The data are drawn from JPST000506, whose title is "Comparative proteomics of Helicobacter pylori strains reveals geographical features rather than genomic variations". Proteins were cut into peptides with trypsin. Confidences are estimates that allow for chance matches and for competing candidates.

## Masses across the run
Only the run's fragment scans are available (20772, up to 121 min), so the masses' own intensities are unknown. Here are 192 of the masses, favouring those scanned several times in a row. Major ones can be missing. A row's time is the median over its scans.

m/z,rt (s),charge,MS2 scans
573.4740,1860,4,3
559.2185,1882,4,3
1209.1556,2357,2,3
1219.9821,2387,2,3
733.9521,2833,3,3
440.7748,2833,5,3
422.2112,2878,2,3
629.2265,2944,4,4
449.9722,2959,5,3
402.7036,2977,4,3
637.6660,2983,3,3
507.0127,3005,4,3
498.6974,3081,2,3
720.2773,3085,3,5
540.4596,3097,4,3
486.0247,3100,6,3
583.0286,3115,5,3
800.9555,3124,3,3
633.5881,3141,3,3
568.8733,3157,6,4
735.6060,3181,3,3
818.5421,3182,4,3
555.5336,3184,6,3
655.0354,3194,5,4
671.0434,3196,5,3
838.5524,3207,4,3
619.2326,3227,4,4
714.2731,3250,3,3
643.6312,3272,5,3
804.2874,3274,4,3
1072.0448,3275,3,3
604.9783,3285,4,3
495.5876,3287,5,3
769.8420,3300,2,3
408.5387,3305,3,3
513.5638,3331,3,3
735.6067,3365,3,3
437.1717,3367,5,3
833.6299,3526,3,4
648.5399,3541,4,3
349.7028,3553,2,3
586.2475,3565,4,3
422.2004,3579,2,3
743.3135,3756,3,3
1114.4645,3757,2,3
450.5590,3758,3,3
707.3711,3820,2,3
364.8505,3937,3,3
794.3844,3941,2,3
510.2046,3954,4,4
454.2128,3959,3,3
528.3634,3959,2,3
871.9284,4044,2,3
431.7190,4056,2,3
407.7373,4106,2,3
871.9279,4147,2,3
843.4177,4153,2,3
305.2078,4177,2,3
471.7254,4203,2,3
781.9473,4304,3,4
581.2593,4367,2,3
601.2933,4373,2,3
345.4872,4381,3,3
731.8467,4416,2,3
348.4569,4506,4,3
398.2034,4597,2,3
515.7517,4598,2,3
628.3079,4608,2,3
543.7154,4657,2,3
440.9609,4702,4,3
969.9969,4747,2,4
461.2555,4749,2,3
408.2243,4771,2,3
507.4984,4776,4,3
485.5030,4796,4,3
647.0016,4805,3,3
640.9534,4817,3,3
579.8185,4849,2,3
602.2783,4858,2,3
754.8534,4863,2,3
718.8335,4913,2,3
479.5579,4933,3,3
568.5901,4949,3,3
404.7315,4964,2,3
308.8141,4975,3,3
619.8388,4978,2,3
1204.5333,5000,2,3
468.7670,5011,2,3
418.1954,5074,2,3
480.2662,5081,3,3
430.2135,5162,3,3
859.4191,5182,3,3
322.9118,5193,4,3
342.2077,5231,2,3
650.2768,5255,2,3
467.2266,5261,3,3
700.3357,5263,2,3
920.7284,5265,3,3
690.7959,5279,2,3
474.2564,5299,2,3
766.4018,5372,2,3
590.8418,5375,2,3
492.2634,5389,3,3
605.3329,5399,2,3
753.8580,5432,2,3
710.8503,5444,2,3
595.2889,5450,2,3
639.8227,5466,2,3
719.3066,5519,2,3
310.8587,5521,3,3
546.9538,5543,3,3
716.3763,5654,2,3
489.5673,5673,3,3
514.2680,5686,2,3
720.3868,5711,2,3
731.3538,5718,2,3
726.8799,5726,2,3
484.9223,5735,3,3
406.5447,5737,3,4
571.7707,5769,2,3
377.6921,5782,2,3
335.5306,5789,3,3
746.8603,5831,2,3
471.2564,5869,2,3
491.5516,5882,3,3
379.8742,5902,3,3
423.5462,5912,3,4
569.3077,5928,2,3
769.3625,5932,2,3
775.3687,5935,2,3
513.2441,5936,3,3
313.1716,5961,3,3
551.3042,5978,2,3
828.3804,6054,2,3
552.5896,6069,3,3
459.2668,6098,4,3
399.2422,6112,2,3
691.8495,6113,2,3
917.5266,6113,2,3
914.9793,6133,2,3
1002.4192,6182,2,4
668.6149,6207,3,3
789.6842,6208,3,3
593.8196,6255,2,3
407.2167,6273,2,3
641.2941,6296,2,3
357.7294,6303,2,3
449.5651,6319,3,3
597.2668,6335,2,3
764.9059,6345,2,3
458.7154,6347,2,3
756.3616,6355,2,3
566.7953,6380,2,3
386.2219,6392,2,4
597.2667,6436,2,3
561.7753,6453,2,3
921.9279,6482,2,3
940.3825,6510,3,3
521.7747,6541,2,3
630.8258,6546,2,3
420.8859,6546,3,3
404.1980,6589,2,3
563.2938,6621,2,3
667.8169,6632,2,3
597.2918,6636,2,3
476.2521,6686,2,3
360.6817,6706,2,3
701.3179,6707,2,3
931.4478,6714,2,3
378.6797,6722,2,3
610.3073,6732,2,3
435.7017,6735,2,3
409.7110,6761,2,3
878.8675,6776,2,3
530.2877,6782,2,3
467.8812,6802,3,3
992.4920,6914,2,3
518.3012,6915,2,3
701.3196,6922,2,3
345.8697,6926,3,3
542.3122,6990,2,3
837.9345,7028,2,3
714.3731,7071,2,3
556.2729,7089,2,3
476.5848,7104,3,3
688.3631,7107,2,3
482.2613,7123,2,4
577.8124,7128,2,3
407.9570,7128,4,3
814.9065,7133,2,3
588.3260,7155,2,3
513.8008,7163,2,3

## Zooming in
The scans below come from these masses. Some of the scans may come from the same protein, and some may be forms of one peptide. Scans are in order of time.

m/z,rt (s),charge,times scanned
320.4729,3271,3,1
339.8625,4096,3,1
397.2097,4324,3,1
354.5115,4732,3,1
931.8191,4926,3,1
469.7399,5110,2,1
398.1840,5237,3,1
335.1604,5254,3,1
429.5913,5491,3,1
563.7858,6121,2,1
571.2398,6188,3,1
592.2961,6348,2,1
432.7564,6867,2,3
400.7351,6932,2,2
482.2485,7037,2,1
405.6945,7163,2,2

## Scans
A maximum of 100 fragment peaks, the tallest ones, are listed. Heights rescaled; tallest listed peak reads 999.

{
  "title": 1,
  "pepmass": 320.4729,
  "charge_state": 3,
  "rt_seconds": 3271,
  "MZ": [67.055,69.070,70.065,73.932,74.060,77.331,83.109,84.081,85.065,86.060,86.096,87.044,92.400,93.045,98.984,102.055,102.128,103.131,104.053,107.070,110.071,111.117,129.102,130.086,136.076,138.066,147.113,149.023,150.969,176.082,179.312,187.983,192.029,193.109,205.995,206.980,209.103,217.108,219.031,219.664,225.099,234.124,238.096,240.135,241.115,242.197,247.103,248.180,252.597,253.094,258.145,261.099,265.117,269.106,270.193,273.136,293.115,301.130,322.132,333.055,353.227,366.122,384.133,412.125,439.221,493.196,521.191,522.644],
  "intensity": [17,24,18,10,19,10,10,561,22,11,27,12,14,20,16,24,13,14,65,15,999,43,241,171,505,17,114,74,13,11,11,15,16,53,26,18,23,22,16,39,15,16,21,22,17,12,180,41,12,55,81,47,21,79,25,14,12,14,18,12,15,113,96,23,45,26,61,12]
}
Identified fragments:
147.11	y1 +K
74.06	y1^2
439.22	y3 +YE
269.11	b2 +HM
384.13	b3 +D
521.19	b4 +H
261.10	b4^2
129.10	y1-18
130.09	y1-17
258.15	y2-18
366.12	b3-18
493.20	a4
225.10	DH-28 internal
253.09	DH internal
265.12	YE-28 internal
273.14	HY-28 internal
293.12	YE internal
301.13	HY internal
84.08	imm. K-17
102.06	imm. E
104.05	imm. M
110.07	imm. H
136.08	imm. Y
Likeliest peptide: HMDHYEK, probability 0.70
Source protein: Neuraminyllactose-binding hemagglutinin (F7218_05985, A0A7K1P149), if the peptide is right

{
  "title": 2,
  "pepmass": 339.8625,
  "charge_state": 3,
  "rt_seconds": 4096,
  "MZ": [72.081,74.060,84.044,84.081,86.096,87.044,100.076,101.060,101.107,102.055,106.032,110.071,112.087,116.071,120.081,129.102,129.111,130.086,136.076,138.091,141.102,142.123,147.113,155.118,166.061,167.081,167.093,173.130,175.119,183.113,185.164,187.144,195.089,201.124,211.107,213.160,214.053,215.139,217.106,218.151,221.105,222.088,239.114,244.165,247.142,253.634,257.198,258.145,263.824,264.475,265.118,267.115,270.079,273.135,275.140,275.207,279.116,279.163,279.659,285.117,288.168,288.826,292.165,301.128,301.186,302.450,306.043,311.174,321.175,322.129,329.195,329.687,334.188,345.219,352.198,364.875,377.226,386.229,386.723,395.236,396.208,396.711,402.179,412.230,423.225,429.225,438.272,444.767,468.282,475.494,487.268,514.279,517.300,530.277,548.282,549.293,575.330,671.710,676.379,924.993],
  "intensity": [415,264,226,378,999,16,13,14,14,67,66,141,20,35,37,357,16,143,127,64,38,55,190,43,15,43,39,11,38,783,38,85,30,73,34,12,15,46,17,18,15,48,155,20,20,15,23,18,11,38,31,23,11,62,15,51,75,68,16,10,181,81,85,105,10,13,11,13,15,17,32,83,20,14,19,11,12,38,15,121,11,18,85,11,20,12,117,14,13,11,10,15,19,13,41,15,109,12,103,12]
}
Identified fragments:
147.11	y1 +K
74.06	y1^2
275.21	y2 +K
438.27	y3 +Y
575.33	y4 +H
288.17	y4^2
676.38	y5 +T
395.24	y6^2 +I
263.82	y6^3
444.77	y7^2 +V
129.10	y1-18
130.09	y1-17
257.20	y2-18
329.69	y5-18^2
386.23	y6-18^2
386.72	y6-17^2
211.11	b2-18
102.06	a1
201.12	a2
334.19	precursor-17^3
185.16	VI-28 internal
187.14	IT-28 internal
213.16	VI internal
215.14	IT internal
221.11	TH-18 internal
239.11	TH internal
273.14	HY-28 internal
292.17	YK internal
301.13	HY internal
352.20	ITH internal
402.18	THY internal
429.23	HYK internal
72.08	imm. V
84.04	imm. E-18
84.08	imm. K-17
86.10	imm. L/I
101.11	imm. K
110.07	imm. H
136.08	imm. Y
Likeliest peptide: EVITHYKK, probability 0.99
Source protein: Serine--tRNA ligase (serS, P56458)

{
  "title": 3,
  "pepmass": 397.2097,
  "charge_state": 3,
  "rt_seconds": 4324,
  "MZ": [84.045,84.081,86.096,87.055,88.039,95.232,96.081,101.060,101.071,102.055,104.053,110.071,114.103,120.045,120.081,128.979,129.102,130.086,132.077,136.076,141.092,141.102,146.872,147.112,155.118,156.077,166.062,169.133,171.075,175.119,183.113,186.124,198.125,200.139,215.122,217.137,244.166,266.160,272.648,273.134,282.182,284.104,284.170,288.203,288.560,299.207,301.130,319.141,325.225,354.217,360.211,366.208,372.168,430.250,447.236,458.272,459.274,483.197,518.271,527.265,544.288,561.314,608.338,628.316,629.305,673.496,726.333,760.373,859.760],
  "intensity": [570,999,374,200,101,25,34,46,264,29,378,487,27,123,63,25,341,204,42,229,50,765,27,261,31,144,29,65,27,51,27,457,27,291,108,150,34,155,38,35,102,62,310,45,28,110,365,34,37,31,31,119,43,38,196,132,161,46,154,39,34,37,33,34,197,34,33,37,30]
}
Identified fragments:
147.11	y1 +K
284.17	y2 +H
447.24	y3 +Y
518.27	y4 +A
760.37	y6 +NQ
299.21	b2 +K(+57.02)I
430.25	b3 +M
544.29	b4 +N
272.65	b4^2
129.10	y1-18
130.09	y1-17
266.16	y2-18
629.31	y5-17
282.18	b2-17
141.10	b2-18^2
527.27	b4-17
372.17	AYH internal
84.05	imm. Q-17
84.08	imm. K-17
86.10	imm. L/I
87.06	imm. N
101.07	imm. Q
104.05	imm. M
110.07	imm. H
136.08	imm. Y
Likeliest peptide: K(+57.02)IMNQAYHK, probability 0.50 or (+57.02)-KIMNQAYHK, probability 0.35
Too few site-determining ions to place the modification firmly.
Source protein: Neuraminyllactose-binding hemagglutinin (F7218_05985, A0A7K1P149)

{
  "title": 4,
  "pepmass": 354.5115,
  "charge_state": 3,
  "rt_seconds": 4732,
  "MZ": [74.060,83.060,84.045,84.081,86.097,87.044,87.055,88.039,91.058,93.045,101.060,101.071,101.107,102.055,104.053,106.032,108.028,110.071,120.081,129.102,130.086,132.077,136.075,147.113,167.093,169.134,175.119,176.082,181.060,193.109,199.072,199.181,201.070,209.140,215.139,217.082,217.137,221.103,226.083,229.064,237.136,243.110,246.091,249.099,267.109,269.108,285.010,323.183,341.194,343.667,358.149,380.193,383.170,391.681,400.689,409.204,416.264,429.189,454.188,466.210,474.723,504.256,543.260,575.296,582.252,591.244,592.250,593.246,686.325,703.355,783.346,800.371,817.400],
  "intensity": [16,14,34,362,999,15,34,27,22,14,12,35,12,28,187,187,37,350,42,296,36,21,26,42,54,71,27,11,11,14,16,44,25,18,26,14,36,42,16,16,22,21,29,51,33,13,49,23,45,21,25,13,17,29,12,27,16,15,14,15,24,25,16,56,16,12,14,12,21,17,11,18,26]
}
Identified fragments:
147.11	y1 +K
74.06	y1^2
341.19	y2 +H(+57.02)
504.26	y3 +Y
575.30	y4 +A
703.36	y5 +Q
817.40	y6 +N
409.20	y6^2
474.72	y7^2 +M
129.10	y1-18
130.09	y1-17
323.18	y2-18
686.33	y5-17
343.67	y5-17^2
800.37	y6-17
400.69	y6-17^2
466.21	y7-17^2
217.14	a2
243.11	NQ internal
246.09	MN internal
358.15	YH(+57.02) internal
429.19	AYH(+57.02) internal
84.05	imm. Q-17
84.08	imm. K-17
86.10	imm. L/I
87.06	imm. N
101.07	imm. Q
101.11	imm. K
104.05	imm. M
110.07	imm. H
136.08	imm. Y
Likeliest peptide: IMNQAYH(+57.02)K, probability 0.75
Source protein: Neuraminyllactose-binding hemagglutinin (F7218_05985, A0A7K1P149), if the peptide is right

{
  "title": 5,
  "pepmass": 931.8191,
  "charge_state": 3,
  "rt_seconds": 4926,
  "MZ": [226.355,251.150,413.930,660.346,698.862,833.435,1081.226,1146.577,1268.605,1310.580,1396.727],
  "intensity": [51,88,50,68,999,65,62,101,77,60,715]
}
Identified fragments:
1396.73	y12
698.86	y12^2
Likeliest peptide: LIASGALDNLN(+0.98)LNSPDSFETIFSILK, probability 0.20 or LIASGALDN(+0.98)LNLNSPDSFETIFSILK, probability 0.20 or LIASGALDNLNLN(+0.98)SPDSFETIFSILK, probability 0.10
Source protein: a variant or close relative of Toxin (F7218_05675, A0A7K1P1H8), if the peptide is right

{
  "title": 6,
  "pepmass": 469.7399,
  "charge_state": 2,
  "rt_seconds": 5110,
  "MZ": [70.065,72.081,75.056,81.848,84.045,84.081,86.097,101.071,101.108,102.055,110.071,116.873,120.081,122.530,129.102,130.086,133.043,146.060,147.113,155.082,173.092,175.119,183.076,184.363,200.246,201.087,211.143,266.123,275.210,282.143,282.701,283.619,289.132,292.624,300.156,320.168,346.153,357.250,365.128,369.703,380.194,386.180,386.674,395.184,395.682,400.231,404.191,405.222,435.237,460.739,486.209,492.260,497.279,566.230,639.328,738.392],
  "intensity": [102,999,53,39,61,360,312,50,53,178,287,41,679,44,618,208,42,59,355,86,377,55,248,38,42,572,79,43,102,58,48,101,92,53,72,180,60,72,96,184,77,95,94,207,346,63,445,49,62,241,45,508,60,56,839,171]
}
Identified fragments:
147.11	y1 +K
275.21	y2 +K
435.24	y3 +C(+57.02)
492.26	y4 +G
639.33	y5 +F
320.17	y5^2
738.39	y6 +V
369.70	y6^2
405.22	y7^2 +A
201.09	b2 +EA
300.16	b3 +V
129.10	y1-18
130.09	y1-17
183.08	b2-18
282.14	b3-18
102.06	a1
173.09	a2
460.74	precursor-18^2
289.13	C(+57.02)K internal
346.15	GC(+57.02)K internal
365.13	FGC(+57.02) internal
72.08	imm. V
84.05	imm. E-18
84.08	imm. K-17
101.11	imm. K
120.08	imm. F
133.04	imm. C(cam)
Likeliest peptide: EAVFGC(+57.02)KK, probability 0.99
Source protein: Chaperone protein DnaJ (dnaJ, A0A1Q2PQG5)

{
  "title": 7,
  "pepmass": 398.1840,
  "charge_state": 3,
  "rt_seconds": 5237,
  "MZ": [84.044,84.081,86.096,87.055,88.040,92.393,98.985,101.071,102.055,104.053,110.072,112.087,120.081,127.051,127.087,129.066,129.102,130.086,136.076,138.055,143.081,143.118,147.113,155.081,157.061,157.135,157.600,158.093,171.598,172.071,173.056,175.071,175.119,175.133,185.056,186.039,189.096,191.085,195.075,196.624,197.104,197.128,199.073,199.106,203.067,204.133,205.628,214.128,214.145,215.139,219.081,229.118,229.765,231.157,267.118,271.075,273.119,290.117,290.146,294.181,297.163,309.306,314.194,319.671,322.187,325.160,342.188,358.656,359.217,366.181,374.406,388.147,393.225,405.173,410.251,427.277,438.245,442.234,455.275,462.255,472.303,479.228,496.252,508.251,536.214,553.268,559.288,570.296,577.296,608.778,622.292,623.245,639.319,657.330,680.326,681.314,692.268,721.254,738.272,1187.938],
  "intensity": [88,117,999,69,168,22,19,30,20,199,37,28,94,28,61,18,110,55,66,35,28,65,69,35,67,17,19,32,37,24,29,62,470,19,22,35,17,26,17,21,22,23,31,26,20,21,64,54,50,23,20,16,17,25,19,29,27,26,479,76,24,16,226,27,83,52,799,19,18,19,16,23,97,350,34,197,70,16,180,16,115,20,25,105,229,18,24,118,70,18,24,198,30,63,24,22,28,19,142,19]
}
Identified fragments:
175.12	y1 +R
290.15	y2 +D
405.17	y3 +D
536.21	y4 +M
623.25	y5 +S
738.27	y6 +N(+0.98)
214.13	b2 +RG
342.19	b3 +Q
171.60	b3^2
455.28	b4 +I
570.30	b5 +N(+0.98)
657.33	b6 +S
158.09	y1-17
273.12	y2-17
388.15	y3-17
197.10	b2-17
325.16	b3-17
438.25	b4-17
553.27	b5-17
639.32	b6-18
314.19	a3
427.28	a4
175.07	N(+0.98)S-28 internal
185.06	N(+0.98)S-18 internal
191.09	SM-28 internal
203.07	N(+0.98)S internal
219.08	SM internal
229.12	IN(+0.98) internal
84.04	imm. Q-17
86.10	imm. L/I
88.04	imm. D
101.07	imm. Q
104.05	imm. M
112.09	imm. R-17
Likeliest peptide: RGQIN(+0.98)SMDDR, probability 0.99
Source protein: Elongation factor G (fusA, P56002)

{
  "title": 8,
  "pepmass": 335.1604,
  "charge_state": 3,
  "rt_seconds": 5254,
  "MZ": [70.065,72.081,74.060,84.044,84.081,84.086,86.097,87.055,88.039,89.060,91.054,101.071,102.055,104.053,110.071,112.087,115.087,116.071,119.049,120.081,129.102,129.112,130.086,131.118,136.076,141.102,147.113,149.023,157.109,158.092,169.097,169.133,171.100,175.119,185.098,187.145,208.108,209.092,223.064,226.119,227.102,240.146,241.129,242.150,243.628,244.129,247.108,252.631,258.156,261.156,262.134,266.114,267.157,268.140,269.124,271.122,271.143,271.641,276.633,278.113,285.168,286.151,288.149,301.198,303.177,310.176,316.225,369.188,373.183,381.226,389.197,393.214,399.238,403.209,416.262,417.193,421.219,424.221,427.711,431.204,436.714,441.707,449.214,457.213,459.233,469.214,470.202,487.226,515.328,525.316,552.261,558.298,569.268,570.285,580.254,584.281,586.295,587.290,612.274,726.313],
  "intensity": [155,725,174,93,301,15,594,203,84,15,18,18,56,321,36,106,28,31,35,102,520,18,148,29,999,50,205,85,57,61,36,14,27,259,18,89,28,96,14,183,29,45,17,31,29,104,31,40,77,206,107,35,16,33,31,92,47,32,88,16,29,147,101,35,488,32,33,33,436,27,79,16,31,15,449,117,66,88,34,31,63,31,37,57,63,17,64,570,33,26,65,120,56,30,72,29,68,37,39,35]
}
Identified fragments:
147.11	y1 +K
74.06	y1^2
261.16	y2 +N
424.22	y3 +Y
587.29	y4 +Y
436.71	y6^2 +RE
288.15	b2 +MR
417.19	b3 +E
580.25	b4 +Y
129.10	y1-18
130.09	y1-17
244.13	y2-17
569.27	y4-18
427.71	y6-18^2
271.12	b2-17
389.20	a3
552.26	a4
431.20	REY-18 internal
449.21	REY internal
612.27	REYY internal
84.04	imm. E-18
84.08	imm. K-17
87.06	imm. N
102.06	imm. E
104.05	imm. M
112.09	imm. R-17
129.11	imm. R
136.08	imm. Y
Likeliest peptide: MREYYNK, probability 0.99
Source protein: SurA protein (B0X64_04930, A0A4Y4XKU2)

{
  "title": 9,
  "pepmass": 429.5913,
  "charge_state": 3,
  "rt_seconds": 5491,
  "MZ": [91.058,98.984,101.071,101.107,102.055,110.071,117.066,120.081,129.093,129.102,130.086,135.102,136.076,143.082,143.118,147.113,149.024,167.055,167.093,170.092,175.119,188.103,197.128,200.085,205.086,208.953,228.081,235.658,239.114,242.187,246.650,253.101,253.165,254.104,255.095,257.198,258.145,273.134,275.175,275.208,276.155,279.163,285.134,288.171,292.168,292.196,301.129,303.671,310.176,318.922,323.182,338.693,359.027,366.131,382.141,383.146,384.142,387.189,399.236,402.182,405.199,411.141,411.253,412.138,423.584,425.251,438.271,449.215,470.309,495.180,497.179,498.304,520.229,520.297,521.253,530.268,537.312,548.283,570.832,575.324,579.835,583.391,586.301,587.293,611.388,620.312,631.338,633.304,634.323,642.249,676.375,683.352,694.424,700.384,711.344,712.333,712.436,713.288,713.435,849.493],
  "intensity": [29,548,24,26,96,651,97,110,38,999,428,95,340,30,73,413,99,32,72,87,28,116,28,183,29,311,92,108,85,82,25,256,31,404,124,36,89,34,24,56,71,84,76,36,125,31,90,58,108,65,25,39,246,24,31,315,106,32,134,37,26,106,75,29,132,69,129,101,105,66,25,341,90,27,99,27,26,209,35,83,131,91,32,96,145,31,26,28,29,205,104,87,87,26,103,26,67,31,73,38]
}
Against scan 2, the neutral mass is about 269.19 Da heavier. Shared peaks include scan 2's y1, y2, y3, y4^2 and y5.
Identified fragments:
147.11	y1 +K
275.21	y2 +K
438.27	y3 +Y
288.17	y4^2 +H
676.38	y5 +T
338.69	y5^2
399.24	b3 +LRE
498.30	b4 +V
611.39	b5 +I
712.44	b6 +T
849.49	b7 +H
425.25	b7^2
570.83	b9^2 +YK
129.10	y1-18
130.09	y1-17
257.20	y2-18
253.17	b2-17
694.42	b6-18
470.31	a4
583.39	a5
423.58	precursor-18^3
101.11	imm. K
102.06	imm. E
110.07	imm. H
136.08	imm. Y
Likeliest peptide: LREVITHYKK, probability 0.99
Source protein: Serine--tRNA ligase (serS, P56458)

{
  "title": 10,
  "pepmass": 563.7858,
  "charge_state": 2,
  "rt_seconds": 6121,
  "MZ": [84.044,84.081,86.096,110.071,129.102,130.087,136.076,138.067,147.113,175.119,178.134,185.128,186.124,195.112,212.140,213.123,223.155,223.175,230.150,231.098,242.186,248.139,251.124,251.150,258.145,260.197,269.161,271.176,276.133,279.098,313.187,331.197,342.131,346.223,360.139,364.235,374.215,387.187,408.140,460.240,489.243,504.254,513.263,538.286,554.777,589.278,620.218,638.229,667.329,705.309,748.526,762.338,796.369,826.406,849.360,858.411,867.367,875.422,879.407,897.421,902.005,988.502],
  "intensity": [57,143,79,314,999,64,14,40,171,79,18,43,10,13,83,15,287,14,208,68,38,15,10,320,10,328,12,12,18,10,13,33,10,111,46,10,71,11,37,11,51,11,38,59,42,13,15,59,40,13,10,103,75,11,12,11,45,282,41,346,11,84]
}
Identified fragments:
147.11	y1 +K
260.20	y2 +L
538.29	y4 +YD
667.33	y5 +E
796.37	y6 +E
897.42	y7 +T
513.26	y8^2 +K
230.15	b2 +TK
331.20	b3 +T
460.24	b4 +E
589.28	b5 +E
867.37	b7 +YD
129.10	y1-18
130.09	y1-17
242.19	y2-18
879.41	y7-18
504.25	y8-18^2
212.14	b2-18
213.12	b2-17
313.19	b3-18
849.36	b7-18
554.78	precursor-18^2
342.13	TEE-18 internal
360.14	TEE internal
408.14	EYD internal
84.04	imm. E-18
84.08	imm. K-17
86.10	imm. L/I
136.08	imm. Y
Likeliest peptide: TKTEEYDLK, probability 0.99
Source protein: Tellurite resistance TerB family protein (BB468_01560, A0AB36S2M9)

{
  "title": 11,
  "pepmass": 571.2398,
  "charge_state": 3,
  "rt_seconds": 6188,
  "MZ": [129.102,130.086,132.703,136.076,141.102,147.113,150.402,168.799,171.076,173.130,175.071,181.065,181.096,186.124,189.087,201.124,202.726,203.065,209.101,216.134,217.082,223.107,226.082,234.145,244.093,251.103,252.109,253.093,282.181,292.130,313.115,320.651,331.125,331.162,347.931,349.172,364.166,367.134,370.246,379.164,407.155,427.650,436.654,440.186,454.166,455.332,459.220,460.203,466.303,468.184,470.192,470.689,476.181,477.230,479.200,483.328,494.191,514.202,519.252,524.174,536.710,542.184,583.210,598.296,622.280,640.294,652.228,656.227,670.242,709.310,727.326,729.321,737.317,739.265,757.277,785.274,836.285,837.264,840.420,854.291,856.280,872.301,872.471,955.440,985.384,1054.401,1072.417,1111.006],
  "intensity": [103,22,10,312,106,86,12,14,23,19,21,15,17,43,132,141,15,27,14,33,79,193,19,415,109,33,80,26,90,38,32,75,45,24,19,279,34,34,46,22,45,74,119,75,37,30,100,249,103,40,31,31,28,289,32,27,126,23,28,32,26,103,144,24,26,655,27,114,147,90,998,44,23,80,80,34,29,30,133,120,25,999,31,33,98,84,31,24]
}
Identified fragments:
147.11	y1 +K
234.15	y2 +S
349.17	y3 +D
477.23	y4 +Q
640.29	y5 +Y
320.65	y5^2
727.33	y6 +S
364.17	y6^2
955.44	y8 +DL
217.08	b2 +SE
331.13	b3 +N
468.18	b4 +H
583.21	b5 +D
670.24	b6 +S
757.28	b7 +S
872.30	b8 +D
436.65	b8^2
985.38	b9 +L
1072.42	b10 +S
536.71	b10^2
129.10	y1-18
130.09	y1-17
216.13	y2-18
331.16	y3-18
459.22	y4-18
460.20	y4-17
622.28	y5-18
709.31	y6-18
313.12	b3-18
226.08	b4-17^2
652.23	b6-18
739.27	b7-18
854.29	b8-18
427.65	b8-18^2
1054.40	b10-18
189.09	a2
440.19	a4
173.13	LS-28 internal
175.07	SS internal
201.12	LS internal
203.07	DS internal
223.11	SY-28 internal
244.09	EN internal
251.10	SY internal
252.11	NH internal
253.09	HD internal
292.13	YQ internal
367.13	NHD internal
379.16	SYQ internal
407.16	YQD internal
454.17	NHDS internal
494.19	SYQD internal
136.08	imm. Y
Likeliest peptide: SENHDSSDLSYQDSK, probability 0.99
Source protein: Flagellar hook protein FlgE (HGK51_04410, A0ABD7CCG7)

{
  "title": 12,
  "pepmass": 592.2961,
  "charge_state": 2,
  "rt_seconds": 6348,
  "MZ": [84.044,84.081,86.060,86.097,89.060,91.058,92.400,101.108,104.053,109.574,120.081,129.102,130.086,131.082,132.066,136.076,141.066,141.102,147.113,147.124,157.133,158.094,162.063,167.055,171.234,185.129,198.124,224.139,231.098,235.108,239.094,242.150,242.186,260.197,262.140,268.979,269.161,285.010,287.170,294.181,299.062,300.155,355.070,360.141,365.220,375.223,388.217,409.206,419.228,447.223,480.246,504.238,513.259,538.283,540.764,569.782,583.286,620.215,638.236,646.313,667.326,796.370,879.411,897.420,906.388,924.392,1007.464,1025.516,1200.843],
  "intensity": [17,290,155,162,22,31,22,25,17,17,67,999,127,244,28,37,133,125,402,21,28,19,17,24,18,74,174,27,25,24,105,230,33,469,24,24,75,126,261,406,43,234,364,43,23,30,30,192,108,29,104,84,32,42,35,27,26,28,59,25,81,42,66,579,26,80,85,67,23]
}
Relative to scan 10, the neutral mass is about 57.02 Da heavier. Recurring here: that scan's y1, y2, y4, y5, y6, y7 and y8^2. Moved by the same mass: that scan's b2 to 287.17, b3 to 388.22, b5 to 646.31, b7 to 924.39.
Identified fragments:
147.11	y1 +K
260.20	y2 +L
375.22	y3 +D
538.28	y4 +Y
667.33	y5 +E
796.37	y6 +E
897.42	y7 +T
1025.52	y8 +K
513.26	y8^2
287.17	b2 +(+57.02)-TK
388.22	b3 +T
646.31	b5 +EE
924.39	b7 +YD
129.10	y1-18
130.09	y1-17
242.19	y2-18
879.41	y7-18
269.16	b2-18
906.39	b7-18
131.08	a1
583.29	precursor-18^2
360.14	TEE internal
84.04	imm. E-18
84.08	imm. K-17
86.10	imm. L/I
101.11	imm. K
136.08	imm. Y
Likeliest peptide: (+57.02)-TKTEEYDLK, probability 0.85
Source protein: Tellurite resistance TerB family protein (BB468_01560, A0AB36S2M9)

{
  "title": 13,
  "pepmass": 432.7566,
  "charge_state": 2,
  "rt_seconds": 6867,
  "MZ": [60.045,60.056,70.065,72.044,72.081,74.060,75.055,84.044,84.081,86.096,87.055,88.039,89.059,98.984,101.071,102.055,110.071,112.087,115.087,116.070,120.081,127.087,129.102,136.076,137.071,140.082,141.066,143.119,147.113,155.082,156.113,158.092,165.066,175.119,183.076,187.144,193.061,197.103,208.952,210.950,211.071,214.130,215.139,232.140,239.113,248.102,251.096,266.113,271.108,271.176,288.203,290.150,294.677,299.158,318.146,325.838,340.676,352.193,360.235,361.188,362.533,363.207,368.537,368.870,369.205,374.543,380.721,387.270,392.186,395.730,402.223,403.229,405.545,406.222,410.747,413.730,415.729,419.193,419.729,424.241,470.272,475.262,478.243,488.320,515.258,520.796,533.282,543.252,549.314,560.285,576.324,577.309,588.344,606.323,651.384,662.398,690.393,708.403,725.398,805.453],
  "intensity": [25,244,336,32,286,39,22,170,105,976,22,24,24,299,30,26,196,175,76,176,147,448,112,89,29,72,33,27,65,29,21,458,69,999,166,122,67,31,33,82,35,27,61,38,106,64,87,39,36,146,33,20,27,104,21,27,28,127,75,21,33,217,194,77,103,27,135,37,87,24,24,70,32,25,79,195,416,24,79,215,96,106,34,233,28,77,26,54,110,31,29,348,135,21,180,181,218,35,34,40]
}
Identified fragments: -
Likeliest peptide: no confident match

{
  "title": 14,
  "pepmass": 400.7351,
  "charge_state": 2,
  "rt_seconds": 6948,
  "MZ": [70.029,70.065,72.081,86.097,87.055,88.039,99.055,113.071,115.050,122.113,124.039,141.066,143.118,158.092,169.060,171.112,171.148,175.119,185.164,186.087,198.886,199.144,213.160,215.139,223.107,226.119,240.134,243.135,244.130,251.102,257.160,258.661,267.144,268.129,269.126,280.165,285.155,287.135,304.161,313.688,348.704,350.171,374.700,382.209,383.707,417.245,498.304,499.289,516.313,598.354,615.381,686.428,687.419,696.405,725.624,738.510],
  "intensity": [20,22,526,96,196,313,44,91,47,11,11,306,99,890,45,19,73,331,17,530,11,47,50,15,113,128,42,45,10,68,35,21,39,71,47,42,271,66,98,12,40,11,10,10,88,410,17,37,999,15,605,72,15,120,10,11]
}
Identified fragments:
175.12	y1 +R
304.16	y2 +E
417.25	y3 +L
516.31	y4 +V
258.66	y4^2
615.38	y5 +V
186.09	b2 +NA
285.16	b3 +V
287.14	y2-17
498.30	y4-18
499.29	y4-17
598.35	y5-17
169.06	b2-17
267.14	b3-18
268.13	b3-17
87.06	a1
158.09	a2
257.16	a3
143.12	AV-28 internal
171.11	AV internal
171.15	VV-28 internal
185.16	VL-28 internal
199.14	VV internal
213.16	VL internal
215.14	LE-28 internal
243.14	LE internal
72.08	imm. V
86.10	imm. L/I
Likeliest peptide: NAVVLER, probability 0.99
Source protein: Elongation factor G (fusA, P56002)

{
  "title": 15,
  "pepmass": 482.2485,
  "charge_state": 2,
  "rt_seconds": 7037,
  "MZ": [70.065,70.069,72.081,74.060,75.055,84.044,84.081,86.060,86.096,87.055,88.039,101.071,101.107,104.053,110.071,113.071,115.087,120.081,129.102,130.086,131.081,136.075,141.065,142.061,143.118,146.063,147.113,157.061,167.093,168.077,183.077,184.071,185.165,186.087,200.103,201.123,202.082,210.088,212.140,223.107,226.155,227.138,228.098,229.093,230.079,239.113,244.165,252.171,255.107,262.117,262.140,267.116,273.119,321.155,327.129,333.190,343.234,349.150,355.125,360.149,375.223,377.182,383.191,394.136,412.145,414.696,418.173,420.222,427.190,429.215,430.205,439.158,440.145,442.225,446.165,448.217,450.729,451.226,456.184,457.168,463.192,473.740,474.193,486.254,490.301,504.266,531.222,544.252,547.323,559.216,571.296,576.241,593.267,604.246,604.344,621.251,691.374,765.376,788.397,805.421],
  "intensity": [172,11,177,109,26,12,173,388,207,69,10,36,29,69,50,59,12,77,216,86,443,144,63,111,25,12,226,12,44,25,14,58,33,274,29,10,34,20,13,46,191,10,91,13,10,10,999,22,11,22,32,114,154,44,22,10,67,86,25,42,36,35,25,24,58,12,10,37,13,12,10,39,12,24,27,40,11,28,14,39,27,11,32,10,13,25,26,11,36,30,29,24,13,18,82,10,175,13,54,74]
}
Identified fragments:
147.11	y1 +K
244.17	y2 +P
343.23	y3 +V
490.30	y4 +F
547.32	y5 +G
604.34	y6 +G
691.37	y7 +S
805.42	y8 +N
273.12	b2 +(+57.02)-TN
360.15	b3 +S
474.19	b5 +GG
129.10	y1-18
130.09	y1-17
226.16	y2-18
227.14	y2-17
788.40	y8-17
255.11	b2-18
456.18	b5-18
457.17	b5-17
131.08	a1
184.07	NS-18 internal
202.08	NS internal
262.12	GGF internal
349.15	SGGF internal
70.07	imm. P
72.08	imm. V
74.06	imm. T
84.08	imm. K-17
87.06	imm. N
101.11	imm. K
120.08	imm. F
Likeliest peptide: (+57.02)-TNSGGFVPK, probability 0.90
Source protein: Neuraminyllactose-binding hemagglutinin (F7218_05985, A0A7K1P149)

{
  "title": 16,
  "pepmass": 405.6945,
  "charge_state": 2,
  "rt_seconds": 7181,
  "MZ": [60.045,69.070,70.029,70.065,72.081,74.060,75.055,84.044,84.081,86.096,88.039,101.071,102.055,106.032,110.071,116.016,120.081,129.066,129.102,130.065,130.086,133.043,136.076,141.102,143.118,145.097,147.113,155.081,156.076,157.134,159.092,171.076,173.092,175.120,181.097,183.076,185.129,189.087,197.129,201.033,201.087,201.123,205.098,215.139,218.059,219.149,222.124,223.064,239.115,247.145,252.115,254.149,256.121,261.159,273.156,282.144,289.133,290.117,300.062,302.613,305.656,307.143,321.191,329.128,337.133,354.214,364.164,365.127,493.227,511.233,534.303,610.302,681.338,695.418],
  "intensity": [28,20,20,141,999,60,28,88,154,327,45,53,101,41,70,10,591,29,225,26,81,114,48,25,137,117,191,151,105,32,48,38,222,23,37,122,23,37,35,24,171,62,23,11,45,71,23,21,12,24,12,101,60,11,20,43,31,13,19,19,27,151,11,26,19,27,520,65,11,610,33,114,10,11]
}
Against scan 6, this peptide measures about 128.09 Da lighter. Recurring here: that scan's b2 and y1. Shifted by that mass, divided by the ion's charge: that scan's y3 to 307.14 (y2 here), y4 to 364.16 (y3 here), y5 to 511.23 (y4 here), y5^2 to 256.12 (y4^2 here), y6 to 610.30 (y5 here).
Identified fragments:
147.11	y1 +K
307.14	y2 +C(+57.02)
364.16	y3 +G
511.23	y4 +F
256.12	y4^2
610.30	y5 +V
305.66	y5^2
681.34	y6 +A
201.09	b2 +EA
129.10	y1-18
130.09	y1-17
289.13	y2-18
290.12	y2-17
183.08	b2-18
282.14	b3-18
102.06	a1
173.09	a2
205.10	FG internal
218.06	GC(+57.02) internal
219.15	VF-28 internal
247.15	VF internal
365.13	FGC(+57.02) internal
72.08	imm. V
84.04	imm. E-18
84.08	imm. K-17
120.08	imm. F
133.04	imm. C(cam)
Likeliest peptide: EAVFGC(+57.02)K, probability 0.99
Source protein: Chaperone protein DnaJ (dnaJ, A0A1Q2PQG5)

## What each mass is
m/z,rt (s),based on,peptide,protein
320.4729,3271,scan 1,HMDHYEK (uncertain),"Neuraminyllactose-binding hemagglutinin (A0A7K1P149), if the peptide is right"
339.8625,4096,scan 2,EVITHYKK,serS
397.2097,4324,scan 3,K(+57.02)IMNQAYHK (site uncertain),Neuraminyllactose-binding hemagglutinin (A0A7K1P149)
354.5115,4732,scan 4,IMNQAYH(+57.02)K (uncertain),"Neuraminyllactose-binding hemagglutinin (A0A7K1P149), if the peptide is right"
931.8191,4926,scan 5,LIASGALDNLN(+0.98)LNSPDSFETIFSILK (only a guess),"a variant or close relative of Toxin (A0A7K1P1H8), if the peptide is right"
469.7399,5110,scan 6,EAVFGC(+57.02)KK,dnaJ
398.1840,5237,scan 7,RGQIN(+0.98)SMDDR,fusA
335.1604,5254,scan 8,MREYYNK,SurA protein (A0A4Y4XKU2)
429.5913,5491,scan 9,LREVITHYKK,serS
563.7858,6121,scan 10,TKTEEYDLK,Tellurite resistance TerB family protein (A0AB36S2M9)
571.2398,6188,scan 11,SENHDSSDLSYQDSK,Flagellar hook protein FlgE (A0ABD7CCG7)
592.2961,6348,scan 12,(+57.02)-TKTEEYDLK,Tellurite resistance TerB family protein (A0AB36S2M9)
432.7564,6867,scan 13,unknown,-
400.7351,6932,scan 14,NAVVLER,fusA
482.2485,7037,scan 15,(+57.02)-TNSGGFVPK,Neuraminyllactose-binding hemagglutinin (A0A7K1P149)
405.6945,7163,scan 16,EAVFGC(+57.02)K,dnaJ

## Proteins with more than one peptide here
- Scans 2 and 9: 2 peptides of Serine--tRNA ligase (serS, P56458). These scans cover residues 32-41 of its 415 residues.
- Scans 3 and 15: 2 peptides of Neuraminyllactose-binding hemagglutinin (F7218_05985, A0A7K1P149). These scans cover residues 188-196 and 213-221 of its 249 residues. Scans 1 and 4 may belong here too.
- Scans 6 and 16: 2 peptides of Chaperone protein DnaJ (dnaJ, A0A1Q2PQG5). These scans cover residues 126-133 of its 369 residues.
- Scans 7 and 14: 2 peptides of Elongation factor G (fusA, P56002). These scans cover residues 394-400 and 627-636 of its 692 residues.